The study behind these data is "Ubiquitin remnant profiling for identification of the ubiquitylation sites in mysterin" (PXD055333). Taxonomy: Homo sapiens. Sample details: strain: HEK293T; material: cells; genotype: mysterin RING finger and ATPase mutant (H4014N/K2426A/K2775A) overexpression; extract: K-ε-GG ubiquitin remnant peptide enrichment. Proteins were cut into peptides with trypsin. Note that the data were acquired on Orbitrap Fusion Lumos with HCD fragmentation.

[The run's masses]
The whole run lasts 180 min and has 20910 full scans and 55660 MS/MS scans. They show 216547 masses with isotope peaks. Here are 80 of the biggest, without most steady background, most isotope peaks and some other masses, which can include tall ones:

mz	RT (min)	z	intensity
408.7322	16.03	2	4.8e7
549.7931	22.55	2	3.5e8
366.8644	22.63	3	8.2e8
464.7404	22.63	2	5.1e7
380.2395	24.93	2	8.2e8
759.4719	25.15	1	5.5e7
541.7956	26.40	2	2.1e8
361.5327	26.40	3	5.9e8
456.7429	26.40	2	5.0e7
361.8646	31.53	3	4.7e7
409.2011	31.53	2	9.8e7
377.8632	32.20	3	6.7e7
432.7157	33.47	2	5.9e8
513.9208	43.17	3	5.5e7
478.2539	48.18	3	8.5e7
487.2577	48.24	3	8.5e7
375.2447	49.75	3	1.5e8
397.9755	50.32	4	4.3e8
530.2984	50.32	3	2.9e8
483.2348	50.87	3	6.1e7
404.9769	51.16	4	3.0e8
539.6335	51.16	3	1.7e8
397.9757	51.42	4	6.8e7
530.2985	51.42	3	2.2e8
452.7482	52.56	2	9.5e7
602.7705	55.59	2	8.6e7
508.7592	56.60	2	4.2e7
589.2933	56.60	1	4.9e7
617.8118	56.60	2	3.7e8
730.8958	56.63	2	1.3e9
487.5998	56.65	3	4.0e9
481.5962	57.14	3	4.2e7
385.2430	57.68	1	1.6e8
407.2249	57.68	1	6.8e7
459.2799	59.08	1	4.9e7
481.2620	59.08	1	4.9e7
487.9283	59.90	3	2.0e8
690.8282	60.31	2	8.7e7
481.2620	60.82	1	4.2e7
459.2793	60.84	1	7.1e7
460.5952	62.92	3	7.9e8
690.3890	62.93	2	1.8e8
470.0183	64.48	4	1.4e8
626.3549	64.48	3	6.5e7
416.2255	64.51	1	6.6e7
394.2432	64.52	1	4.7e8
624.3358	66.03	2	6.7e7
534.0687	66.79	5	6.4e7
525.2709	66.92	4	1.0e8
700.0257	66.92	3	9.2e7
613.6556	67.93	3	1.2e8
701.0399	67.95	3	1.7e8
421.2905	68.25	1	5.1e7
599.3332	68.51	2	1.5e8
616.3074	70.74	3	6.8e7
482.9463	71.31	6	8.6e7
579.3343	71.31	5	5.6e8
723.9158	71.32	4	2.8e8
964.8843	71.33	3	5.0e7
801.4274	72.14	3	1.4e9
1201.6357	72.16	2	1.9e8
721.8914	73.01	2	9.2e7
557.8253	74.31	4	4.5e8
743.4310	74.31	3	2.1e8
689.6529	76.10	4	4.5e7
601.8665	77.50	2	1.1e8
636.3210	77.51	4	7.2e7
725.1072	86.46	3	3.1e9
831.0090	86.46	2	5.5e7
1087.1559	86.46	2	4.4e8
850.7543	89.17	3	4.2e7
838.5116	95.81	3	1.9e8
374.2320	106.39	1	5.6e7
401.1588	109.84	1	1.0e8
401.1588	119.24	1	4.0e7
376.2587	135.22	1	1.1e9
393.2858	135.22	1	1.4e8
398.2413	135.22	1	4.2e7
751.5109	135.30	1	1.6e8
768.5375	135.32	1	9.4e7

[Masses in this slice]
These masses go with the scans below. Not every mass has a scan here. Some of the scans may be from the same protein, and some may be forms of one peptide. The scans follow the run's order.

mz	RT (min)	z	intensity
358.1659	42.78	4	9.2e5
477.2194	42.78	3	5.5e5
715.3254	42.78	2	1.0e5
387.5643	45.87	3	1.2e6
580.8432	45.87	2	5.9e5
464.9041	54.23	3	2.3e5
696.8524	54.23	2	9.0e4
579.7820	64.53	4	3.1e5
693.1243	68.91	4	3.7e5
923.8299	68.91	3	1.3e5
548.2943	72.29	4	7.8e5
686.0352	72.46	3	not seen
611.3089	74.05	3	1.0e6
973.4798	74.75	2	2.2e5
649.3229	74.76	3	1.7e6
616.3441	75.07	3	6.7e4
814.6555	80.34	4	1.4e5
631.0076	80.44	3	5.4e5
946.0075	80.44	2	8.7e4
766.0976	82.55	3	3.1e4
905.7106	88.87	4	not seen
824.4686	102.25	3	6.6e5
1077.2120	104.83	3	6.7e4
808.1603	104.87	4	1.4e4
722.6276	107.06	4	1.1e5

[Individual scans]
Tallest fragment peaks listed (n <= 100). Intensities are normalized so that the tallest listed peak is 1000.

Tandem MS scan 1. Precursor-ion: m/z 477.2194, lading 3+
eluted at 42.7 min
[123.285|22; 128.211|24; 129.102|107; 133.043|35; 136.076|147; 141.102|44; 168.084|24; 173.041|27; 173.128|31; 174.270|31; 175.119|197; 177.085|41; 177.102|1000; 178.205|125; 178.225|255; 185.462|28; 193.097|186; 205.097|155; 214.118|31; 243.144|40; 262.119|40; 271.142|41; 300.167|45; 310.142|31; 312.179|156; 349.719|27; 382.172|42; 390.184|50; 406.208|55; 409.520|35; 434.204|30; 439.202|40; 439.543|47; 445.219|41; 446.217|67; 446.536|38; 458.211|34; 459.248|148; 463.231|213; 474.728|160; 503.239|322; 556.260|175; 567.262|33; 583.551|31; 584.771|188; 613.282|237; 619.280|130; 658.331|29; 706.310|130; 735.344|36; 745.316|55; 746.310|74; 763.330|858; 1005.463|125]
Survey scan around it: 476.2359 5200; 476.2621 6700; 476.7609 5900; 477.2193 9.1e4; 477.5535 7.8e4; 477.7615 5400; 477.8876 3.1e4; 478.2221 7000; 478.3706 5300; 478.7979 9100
Assignments: 133.04 is immonium C(cam) | 136.08 is immonium Y | 175.12 is y1 | 177.10 is a2 | 205.10 is b2 | 262.12 is b3 | 300.17 is int. K[GG]G | 310.14 is y4²⁺ | 312.18 is y2 | 382.17 is y6²⁺ | 390.18 is y8³⁺ | 406.21 is int. YK[GG] | 458.21 is y10³⁺ | 459.25 is y3 | 463.23 is int. GYK[GG] | 503.24 is y7²⁺ | 584.77 is y8²⁺ | 613.28 is y9²⁺ | 619.28 is y4 | 706.31 is y5 | 745.32 is y6-H2O | 746.31 is y6-NH3 | 763.33 is y6 | 1005.46 is y7
Candidate: GFGYK[GG]GSC[Carbamidomethyl]FHR - 99%
From: Peptidyl-prolyl cis-trans isomerase A (PPIA, P62937)

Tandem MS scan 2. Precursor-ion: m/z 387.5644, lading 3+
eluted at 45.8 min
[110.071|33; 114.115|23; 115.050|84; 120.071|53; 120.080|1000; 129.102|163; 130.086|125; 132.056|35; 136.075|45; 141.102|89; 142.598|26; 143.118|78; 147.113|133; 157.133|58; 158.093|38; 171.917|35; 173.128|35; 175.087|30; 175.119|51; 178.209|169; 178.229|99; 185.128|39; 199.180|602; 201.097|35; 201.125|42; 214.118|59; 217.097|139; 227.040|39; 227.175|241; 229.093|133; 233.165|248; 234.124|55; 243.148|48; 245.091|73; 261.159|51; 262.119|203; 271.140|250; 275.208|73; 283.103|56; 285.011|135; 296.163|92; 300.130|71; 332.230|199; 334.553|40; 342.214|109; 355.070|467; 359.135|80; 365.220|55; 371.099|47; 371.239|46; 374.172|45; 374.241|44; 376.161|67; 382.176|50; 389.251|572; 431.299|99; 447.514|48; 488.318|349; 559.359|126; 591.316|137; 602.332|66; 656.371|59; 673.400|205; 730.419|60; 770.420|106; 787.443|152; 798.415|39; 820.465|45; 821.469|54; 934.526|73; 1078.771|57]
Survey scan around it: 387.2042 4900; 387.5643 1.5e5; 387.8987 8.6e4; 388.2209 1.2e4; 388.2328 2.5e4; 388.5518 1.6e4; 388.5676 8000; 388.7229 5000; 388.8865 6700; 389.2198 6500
Assignments: 120.08 is immonium F | 129.10 is y1-H2O | 130.09 is y1-NH3 | 147.11 is y1 | 199.18 is a2 | 201.10 is int. NN-CO | 227.18 is b2 | 229.09 is int. NN | 233.17 is int. LF-CO | 234.12 is int. FN-CO | 261.16 is int. LF | 262.12 is int. FN | 300.13 is int. NNA | 342.21 is int. VK[GG] | 371.24 is y2-H2O | 374.24 is b3 | 376.16 is int. FNN | 389.25 is y2 | 488.32 is y3 | 559.36 is y4 | 602.33 is b5 | 656.37 is y5-NH3 | 673.40 is y5 | 770.42 is y6-NH3 | 787.44 is y6 | 934.53 is y7
Candidate: ILFNNAVK[GG]K - 99%
From: Asparagine synthetase [glutamine-hydrolyzing] (ASNS, P08243)

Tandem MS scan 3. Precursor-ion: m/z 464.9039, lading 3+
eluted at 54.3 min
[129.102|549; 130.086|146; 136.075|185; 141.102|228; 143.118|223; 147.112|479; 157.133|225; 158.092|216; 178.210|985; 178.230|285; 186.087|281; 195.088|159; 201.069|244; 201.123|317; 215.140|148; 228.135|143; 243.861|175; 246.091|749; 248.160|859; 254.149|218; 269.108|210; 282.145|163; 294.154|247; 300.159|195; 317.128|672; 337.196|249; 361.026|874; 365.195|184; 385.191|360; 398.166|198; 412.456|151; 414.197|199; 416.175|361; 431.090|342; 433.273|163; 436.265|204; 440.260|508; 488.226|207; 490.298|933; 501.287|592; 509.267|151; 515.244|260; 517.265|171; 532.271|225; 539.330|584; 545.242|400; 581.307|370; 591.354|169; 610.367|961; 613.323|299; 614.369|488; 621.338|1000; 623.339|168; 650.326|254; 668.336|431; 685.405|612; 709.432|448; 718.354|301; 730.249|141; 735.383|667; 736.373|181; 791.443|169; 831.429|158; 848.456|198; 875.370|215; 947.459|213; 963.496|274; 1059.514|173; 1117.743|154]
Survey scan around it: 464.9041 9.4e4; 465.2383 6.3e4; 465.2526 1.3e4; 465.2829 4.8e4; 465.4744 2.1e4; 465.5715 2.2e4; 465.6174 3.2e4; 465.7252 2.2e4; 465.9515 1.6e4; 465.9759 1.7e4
Assignments: 129.10 is y1-H2O | 130.09 is y1-NH3 | 147.11 is y1 | 246.09 is b2 | 248.16 is y2 | 317.13 is b3 | 414.20 is int. NALD | 488.23 is int. NMK[GG] | 490.30 is y3 | 545.24 is b5 | 621.34 is y4 | 718.35 is y5-NH3 | 735.38 is y5 | 963.50 is y7
Candidate: MNALDLNMK[GG]TK - 99%
From: Heme oxygenase 2 (HMOX2, P30519)
Looks chimeric with: KVLC[Carbamidomethyl]LAVAVGHVK, charge 3, m/z 465.28; its peaks: 440.26 is y4 | 501.29 is b4 | 539.33 is y5 | 610.37 is y6 | 614.37 is b5 | 685.41 is b6 | 709.43 is y7

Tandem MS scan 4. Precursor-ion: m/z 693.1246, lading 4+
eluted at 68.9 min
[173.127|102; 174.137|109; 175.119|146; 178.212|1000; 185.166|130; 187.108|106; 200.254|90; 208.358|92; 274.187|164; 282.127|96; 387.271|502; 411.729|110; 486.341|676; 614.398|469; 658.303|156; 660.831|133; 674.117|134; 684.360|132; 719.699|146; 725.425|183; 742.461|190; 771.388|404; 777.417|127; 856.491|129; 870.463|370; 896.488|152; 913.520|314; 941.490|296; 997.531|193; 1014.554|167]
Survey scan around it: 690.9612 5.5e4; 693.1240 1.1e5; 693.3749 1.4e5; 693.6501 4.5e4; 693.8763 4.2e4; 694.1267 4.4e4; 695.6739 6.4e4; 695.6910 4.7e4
Assignments: 175.12 is y1 | 187.11 is a2 | 274.19 is y2 | 387.27 is y3 | 486.34 is y4 | 614.40 is y5 | 658.30 is b6 | 725.43 is y6-NH3 | 742.46 is y6 | 771.39 is b7 | 777.42 is b13²⁺ | 856.49 is y7 | 870.46 is b8 | 896.49 is y8-NH3 | 913.52 is y8 | 941.49 is b9 | 997.53 is y9-NH3
Candidate: DVEKGELVAK[GG]EIQTTTGNQQVLVR - 99%
From: Retinol dehydrogenase 11 (RDH11, Q8TC12)

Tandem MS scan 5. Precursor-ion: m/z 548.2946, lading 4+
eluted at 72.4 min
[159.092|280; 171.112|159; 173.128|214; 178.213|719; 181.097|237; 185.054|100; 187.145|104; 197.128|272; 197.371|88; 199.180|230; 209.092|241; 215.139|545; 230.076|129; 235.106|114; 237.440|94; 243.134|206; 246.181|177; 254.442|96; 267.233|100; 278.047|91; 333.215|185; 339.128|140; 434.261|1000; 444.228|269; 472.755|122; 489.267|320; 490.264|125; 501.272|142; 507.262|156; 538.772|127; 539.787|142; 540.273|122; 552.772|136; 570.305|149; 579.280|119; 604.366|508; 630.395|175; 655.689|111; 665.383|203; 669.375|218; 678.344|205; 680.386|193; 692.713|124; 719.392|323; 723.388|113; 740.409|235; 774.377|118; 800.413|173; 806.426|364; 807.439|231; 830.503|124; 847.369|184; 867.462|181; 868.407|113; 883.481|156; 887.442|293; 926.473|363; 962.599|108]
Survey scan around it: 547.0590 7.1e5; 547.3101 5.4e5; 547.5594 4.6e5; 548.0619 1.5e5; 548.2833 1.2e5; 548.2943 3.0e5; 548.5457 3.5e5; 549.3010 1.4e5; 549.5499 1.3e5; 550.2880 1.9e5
Assignments: 159.09 is immonium W | 215.14 is a2 | 243.13 is b2 | 246.18 is y2 | 333.22 is y3 | 434.26 is y4 | 604.37 is y6 | 680.39 is b5-H2O | 719.39 is y7 | 774.38 is int. PK[GG]EAFS | 806.43 is y8
Candidate: EILWRPK[GG]EAFSDGITSVK - 90%
From: Asparagine synthetase [glutamine-hydrolyzing] (ASNS, P08243)

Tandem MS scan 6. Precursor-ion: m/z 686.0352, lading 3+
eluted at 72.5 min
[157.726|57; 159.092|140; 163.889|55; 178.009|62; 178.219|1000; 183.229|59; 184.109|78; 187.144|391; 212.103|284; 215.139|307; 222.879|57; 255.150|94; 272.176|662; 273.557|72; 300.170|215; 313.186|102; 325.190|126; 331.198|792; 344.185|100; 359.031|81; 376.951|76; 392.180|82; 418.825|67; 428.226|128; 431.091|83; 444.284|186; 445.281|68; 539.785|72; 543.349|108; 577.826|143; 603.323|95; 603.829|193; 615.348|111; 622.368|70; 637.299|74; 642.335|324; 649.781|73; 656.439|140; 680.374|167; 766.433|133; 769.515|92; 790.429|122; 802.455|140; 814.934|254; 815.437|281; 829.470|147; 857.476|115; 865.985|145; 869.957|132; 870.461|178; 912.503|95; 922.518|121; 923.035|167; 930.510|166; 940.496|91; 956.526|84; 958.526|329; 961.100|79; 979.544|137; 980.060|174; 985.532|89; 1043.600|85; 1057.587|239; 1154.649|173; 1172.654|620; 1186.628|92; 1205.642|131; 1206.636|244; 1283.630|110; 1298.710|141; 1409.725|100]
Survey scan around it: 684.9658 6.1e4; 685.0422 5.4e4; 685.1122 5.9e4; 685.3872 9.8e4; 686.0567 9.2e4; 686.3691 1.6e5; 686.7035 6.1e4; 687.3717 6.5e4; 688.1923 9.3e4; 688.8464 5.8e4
Assignments: 159.09 is immonium W | 272.18 is y5²⁺ | 300.17 is b2 | 313.19 is y3-H2O | 331.20 is y3 | 428.23 is b3 | 444.28 is y4 | 543.35 is y5 | 656.44 is y6 | 769.52 is y7 | 814.93 is y14²⁺ | 815.44 is y14²⁺ M+1 | 869.96 is y15-H2O²⁺ | 870.46 is y15-NH3²⁺
Candidate: WIQPSASC[Carbamidomethyl]DK[GG]ILVIPSK - 90%
From: Inner nuclear membrane protein Man1 (LEMD3, Q9Y2U8)

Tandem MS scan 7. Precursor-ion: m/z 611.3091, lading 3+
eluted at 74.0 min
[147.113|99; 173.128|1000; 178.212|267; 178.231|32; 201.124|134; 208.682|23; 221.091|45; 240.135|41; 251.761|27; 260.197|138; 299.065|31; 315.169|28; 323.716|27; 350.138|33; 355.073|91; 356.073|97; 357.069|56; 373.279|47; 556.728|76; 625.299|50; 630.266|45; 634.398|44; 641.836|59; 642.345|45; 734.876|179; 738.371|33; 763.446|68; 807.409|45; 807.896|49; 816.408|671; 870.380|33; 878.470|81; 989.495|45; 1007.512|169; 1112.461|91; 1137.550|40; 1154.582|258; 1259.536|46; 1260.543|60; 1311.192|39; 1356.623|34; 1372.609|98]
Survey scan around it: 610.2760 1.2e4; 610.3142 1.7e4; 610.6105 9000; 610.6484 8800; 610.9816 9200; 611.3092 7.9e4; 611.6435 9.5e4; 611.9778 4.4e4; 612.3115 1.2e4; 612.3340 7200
Assignments: 147.11 is y1 | 173.13 is a2 | 201.12 is b2 | 260.20 is y2 | 315.17 is int. GEK | 350.14 is int. YGE | 373.28 is y3 | 634.40 is y5 | 641.84 is y10²⁺ | 734.88 is y12²⁺ | 763.45 is y6 | 807.41 is b7-H2O | 807.90 is y13-NH3²⁺ | 816.41 is y13²⁺ | 878.47 is y7 | 989.50 is y8-H2O | 1007.51 is y8 | 1137.55 is y9-NH3 | 1154.58 is y9
Candidate: SIYGEKFEDENFILK - 99%
From: Peptidyl-prolyl cis-trans isomerase A (PPIA, P62937)

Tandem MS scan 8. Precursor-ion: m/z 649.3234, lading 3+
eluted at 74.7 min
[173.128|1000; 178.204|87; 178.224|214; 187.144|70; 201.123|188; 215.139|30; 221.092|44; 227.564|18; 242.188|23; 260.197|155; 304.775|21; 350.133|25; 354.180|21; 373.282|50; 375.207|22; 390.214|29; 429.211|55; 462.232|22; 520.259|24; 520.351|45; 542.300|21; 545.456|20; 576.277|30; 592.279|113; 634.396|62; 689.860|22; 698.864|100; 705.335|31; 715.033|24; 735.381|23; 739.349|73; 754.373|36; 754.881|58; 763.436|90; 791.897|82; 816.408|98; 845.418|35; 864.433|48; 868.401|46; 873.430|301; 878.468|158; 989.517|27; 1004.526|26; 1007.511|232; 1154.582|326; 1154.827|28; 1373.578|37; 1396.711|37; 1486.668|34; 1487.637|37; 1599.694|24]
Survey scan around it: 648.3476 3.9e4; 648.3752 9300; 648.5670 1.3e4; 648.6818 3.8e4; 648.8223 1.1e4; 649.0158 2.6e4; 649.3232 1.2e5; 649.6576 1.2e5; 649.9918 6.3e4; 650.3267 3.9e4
Against scan 7, this peptide measures about 114.04 Da heavier. The peaks in common include that scan's b2, y2, y3, y5, y6, y7, y8 and y9. Moved by the same mass, divided by the ion's charge: scan 7's y10²⁺ to 698.86, y12²⁺ to 791.90, y13²⁺ to 873.43.
Assignments: 173.13 is a2 | 187.14 is y3²⁺ | 201.12 is b2 | 221.09 is int. YG | 242.19 is y2-H2O | 260.20 is y2 | 373.28 is y3 | 375.21 is int. NFI | 390.21 is int. K[GG]F | 429.21 is int. GEK[GG] | 520.35 is y4 | 576.28 is int. GEK[GG]F | 592.28 is int. YGEK[GG] | 634.40 is y5 | 689.86 is y10-H2O²⁺ | 698.86 is y10²⁺ | 754.37 is y11-H2O²⁺ | 754.88 is y11-NH3²⁺ | 763.44 is y6 | 791.90 is y12²⁺ | 864.43 is y13-H2O²⁺ | 873.43 is y13²⁺ | 878.47 is y7 | 1007.51 is y8 | 1154.58 is y9 | 1396.71 is y10
Candidate: SIYGEK[GG]FEDENFILK - 99%
From: Peptidyl-prolyl cis-trans isomerase A (PPIA, P62937)

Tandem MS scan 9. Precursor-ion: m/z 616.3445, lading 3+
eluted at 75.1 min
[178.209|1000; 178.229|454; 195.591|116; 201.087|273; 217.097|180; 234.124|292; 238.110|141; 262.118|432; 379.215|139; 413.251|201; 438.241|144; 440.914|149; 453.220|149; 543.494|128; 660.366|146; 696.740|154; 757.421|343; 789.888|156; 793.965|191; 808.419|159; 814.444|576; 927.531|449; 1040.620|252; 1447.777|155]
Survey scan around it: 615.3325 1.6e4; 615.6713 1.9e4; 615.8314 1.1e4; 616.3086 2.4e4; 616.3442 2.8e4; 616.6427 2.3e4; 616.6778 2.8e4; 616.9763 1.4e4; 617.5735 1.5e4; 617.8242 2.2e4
Assignments: 234.12 is a2 | 262.12 is b2 | 379.22 is y7²⁺ | 413.25 is int. GK[GG]I | 660.37 is y6 | 757.42 is y7 | 814.44 is y8 | 927.53 is y9 | 1040.62 is y10
Candidate: FNFVGK[GG]ILGPQGNTIK - 90%
From: KH domain-containing, RNA-binding, signal transduction-associated protein 1 (KHDRBS1, Q07666)

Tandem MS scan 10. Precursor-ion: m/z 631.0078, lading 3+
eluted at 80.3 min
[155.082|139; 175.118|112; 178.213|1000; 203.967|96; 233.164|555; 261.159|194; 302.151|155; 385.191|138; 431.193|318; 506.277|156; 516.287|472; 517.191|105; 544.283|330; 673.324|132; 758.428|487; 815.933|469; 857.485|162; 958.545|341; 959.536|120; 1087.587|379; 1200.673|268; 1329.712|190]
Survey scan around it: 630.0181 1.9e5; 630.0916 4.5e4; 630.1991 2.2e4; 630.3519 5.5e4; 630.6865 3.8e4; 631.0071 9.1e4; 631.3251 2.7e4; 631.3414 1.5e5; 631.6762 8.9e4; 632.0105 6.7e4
Assignments: 155.08 is int. PG | 175.12 is y1 | 233.16 is a2 | 261.16 is b2 | 302.15 is int. FPG | 431.19 is int. PGFE | 516.29 is y4 | 673.32 is int. PGFEIE | 758.43 is y5 | 815.93 is y13²⁺ | 857.49 is y6 | 958.55 is y7 | 1087.59 is y8 | 1200.67 is y9 | 1329.71 is y10
Candidate: LFPGFEIETVK[GG]NNLR - 99%
From: Asparagine synthetase [glutamine-hydrolyzing] (ASNS, P08243)

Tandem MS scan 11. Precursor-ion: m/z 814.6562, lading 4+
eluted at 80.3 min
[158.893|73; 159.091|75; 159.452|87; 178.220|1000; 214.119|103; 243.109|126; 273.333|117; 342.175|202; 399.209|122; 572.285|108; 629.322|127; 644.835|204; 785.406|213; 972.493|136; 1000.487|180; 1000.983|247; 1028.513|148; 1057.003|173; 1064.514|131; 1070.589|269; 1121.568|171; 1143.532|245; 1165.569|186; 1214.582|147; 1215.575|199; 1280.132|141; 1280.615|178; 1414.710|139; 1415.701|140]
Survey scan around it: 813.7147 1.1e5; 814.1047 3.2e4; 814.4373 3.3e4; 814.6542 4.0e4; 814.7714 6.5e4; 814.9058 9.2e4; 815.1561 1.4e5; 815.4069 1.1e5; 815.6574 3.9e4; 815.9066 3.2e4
Assignments: none
Candidate: none found

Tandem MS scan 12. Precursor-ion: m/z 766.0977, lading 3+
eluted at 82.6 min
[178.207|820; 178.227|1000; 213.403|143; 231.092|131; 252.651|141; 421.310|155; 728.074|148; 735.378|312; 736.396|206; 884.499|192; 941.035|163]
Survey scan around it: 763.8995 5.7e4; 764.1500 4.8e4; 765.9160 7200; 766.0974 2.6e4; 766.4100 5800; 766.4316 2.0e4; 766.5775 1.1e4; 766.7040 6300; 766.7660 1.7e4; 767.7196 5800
Assignments: 735.38 is y7 | 884.50 is y16²⁺ | 941.04 is y17²⁺
Candidate: TSNLLLSHAGILK[GG]VGDFGLAR - 60%; alternatively none of these - 40%
From: Cyclin-dependent kinase 11A (CDK11A, Q9UQ88) (or a close relative), if the peptide is right

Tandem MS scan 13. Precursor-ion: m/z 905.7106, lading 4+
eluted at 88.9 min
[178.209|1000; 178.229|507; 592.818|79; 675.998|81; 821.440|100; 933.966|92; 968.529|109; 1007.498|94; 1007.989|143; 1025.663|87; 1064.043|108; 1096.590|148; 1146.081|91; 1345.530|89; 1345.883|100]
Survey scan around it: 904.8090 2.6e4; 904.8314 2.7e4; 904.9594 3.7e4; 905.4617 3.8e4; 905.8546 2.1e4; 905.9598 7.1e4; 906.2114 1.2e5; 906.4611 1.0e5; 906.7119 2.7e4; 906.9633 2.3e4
Assignments: 933.97 is y14²⁺ | 968.53 is y6 | 1007.50 is y15²⁺ | 1064.04 is y16²⁺ | 1096.59 is y7
Candidate: ALKLPSTGEGTQFYLFENVDNAQQFK[GG]QLYR - 60%; alternatively none of these - 40%
From: Heme oxygenase 2 (HMOX2, P30519), if the peptide is right

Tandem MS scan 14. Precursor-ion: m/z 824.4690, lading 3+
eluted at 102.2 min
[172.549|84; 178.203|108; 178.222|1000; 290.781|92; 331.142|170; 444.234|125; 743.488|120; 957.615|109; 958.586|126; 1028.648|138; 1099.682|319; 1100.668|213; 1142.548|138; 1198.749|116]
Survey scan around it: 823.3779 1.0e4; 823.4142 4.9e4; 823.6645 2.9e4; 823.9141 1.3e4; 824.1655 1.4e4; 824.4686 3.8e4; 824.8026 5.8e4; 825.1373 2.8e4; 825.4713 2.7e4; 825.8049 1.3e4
Assignments: 331.14 is b3 | 444.23 is b4 | 743.49 is y5 | 957.62 is y7 | 1028.65 is y8 | 1099.68 is y9 | 1142.55 is b12-H2O | 1198.75 is y10
Candidate: IGC[Carbamidomethyl]LLSGGLDSSLVAATLLK[GG]QLK - 90%
From: Asparagine synthetase [glutamine-hydrolyzing] (ASNS, P08243)

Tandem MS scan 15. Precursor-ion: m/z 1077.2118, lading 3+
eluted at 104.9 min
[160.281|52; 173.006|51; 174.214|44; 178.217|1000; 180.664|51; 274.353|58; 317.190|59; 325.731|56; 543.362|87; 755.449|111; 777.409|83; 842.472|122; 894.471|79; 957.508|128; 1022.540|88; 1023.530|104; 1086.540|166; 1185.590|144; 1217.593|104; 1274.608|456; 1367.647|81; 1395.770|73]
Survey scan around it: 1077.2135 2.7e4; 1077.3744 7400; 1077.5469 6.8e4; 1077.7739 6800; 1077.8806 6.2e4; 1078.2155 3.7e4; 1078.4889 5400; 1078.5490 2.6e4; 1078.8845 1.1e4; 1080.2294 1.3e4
Assignments: 317.19 is y3 | 543.36 is y5 | 755.45 is y7 | 842.47 is y8 | 894.47 is b7 | 957.51 is y9 | 1022.54 is b8 | 1086.54 is y10 | 1185.59 is b9 | 1217.59 is y11 | 1274.61 is y12
Candidate: [Gln->pyro-Glu]-QLK[GG]EAQVQYPLQTFAIGMEDSPDLLAAR - 90%
From: Asparagine synthetase [glutamine-hydrolyzing] (ASNS, P08243)

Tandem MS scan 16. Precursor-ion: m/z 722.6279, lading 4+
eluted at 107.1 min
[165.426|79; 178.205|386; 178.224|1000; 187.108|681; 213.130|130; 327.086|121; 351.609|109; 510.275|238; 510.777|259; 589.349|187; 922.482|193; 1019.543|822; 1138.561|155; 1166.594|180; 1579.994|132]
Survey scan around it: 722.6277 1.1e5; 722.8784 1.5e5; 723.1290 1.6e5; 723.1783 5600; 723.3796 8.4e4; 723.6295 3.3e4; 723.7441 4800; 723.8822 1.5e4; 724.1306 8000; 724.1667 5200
Assignments: 187.11 is a2 | 510.28 is y9²⁺ | 510.78 is y9²⁺ M+1 | 589.35 is y5 | 922.48 is y8 | 1019.54 is y9 | 1138.56 is b10 | 1166.59 is y10
Candidate: DVPLHALYDNVEK[GG]LFPGFEIETVK - 60%; alternatively none of these - 40%
From: Asparagine synthetase [glutamine-hydrolyzing] (ASNS, P08243), if the peptide is right

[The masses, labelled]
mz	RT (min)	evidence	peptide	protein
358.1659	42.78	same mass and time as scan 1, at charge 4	GFGYK[GG]GSC[Carbamidomethyl]FHR	PPIA
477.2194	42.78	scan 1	GFGYK[GG]GSC[Carbamidomethyl]FHR	PPIA
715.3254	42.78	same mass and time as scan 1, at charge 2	GFGYK[GG]GSC[Carbamidomethyl]FHR	PPIA
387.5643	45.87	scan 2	ILFNNAVK[GG]K	ASNS
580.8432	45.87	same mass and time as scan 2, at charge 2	ILFNNAVK[GG]K	ASNS
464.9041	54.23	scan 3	MNALDLNMK[GG]TK	HMOX2
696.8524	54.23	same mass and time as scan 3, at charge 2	MNALDLNMK[GG]TK	HMOX2
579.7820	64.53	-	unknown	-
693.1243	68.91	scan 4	DVEKGELVAK[GG]EIQTTTGNQQVLVR	RDH11
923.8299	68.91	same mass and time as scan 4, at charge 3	DVEKGELVAK[GG]EIQTTTGNQQVLVR	RDH11
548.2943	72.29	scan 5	EILWRPK[GG]EAFSDGITSVK	ASNS
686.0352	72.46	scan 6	WIQPSASC[Carbamidomethyl]DK[GG]ILVIPSK	LEMD3
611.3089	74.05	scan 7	SIYGEKFEDENFILK	PPIA
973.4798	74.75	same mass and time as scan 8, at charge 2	SIYGEK[GG]FEDENFILK	PPIA
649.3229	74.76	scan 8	SIYGEK[GG]FEDENFILK	PPIA
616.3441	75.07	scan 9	FNFVGK[GG]ILGPQGNTIK	KHDRBS1
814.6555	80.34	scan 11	unknown	-
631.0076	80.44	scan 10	LFPGFEIETVK[GG]NNLR	ASNS
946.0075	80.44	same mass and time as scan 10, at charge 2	LFPGFEIETVK[GG]NNLR	ASNS
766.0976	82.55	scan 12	TSNLLLSHAGILK[GG]VGDFGLAR (uncertain)	CDK11A (or a close relative), if the peptide is right
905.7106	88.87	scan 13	ALKLPSTGEGTQFYLFENVDNAQQFK[GG]QLYR (uncertain)	HMOX2, if the peptide is right
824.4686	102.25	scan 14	IGC[Carbamidomethyl]LLSGGLDSSLVAATLLK[GG]QLK	ASNS
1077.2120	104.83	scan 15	[Gln->pyro-Glu]-QLK[GG]EAQVQYPLQTFAIGMEDSPDLLAAR	ASNS
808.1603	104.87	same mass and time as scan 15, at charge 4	[Gln->pyro-Glu]-QLK[GG]EAQVQYPLQTFAIGMEDSPDLLAAR	ASNS
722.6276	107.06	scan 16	DVPLHALYDNVEK[GG]LFPGFEIETVK (uncertain)	ASNS, if the peptide is right

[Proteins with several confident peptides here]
- Scans 1, 7 and 8: 2 peptides of Peptidyl-prolyl cis-trans isomerase A (PPIA, P62937). These scans cover residues 45-55 and 77-91 of its 165 residues.
- Scans 2, 5, 10, 14 and 15: 5 peptides of Asparagine synthetase [glutamine-hydrolyzing] (ASNS, P08243). These scans cover residues 222-245, 253-300 and 461-478 of its 561 residues. Scan 16 may belong here too.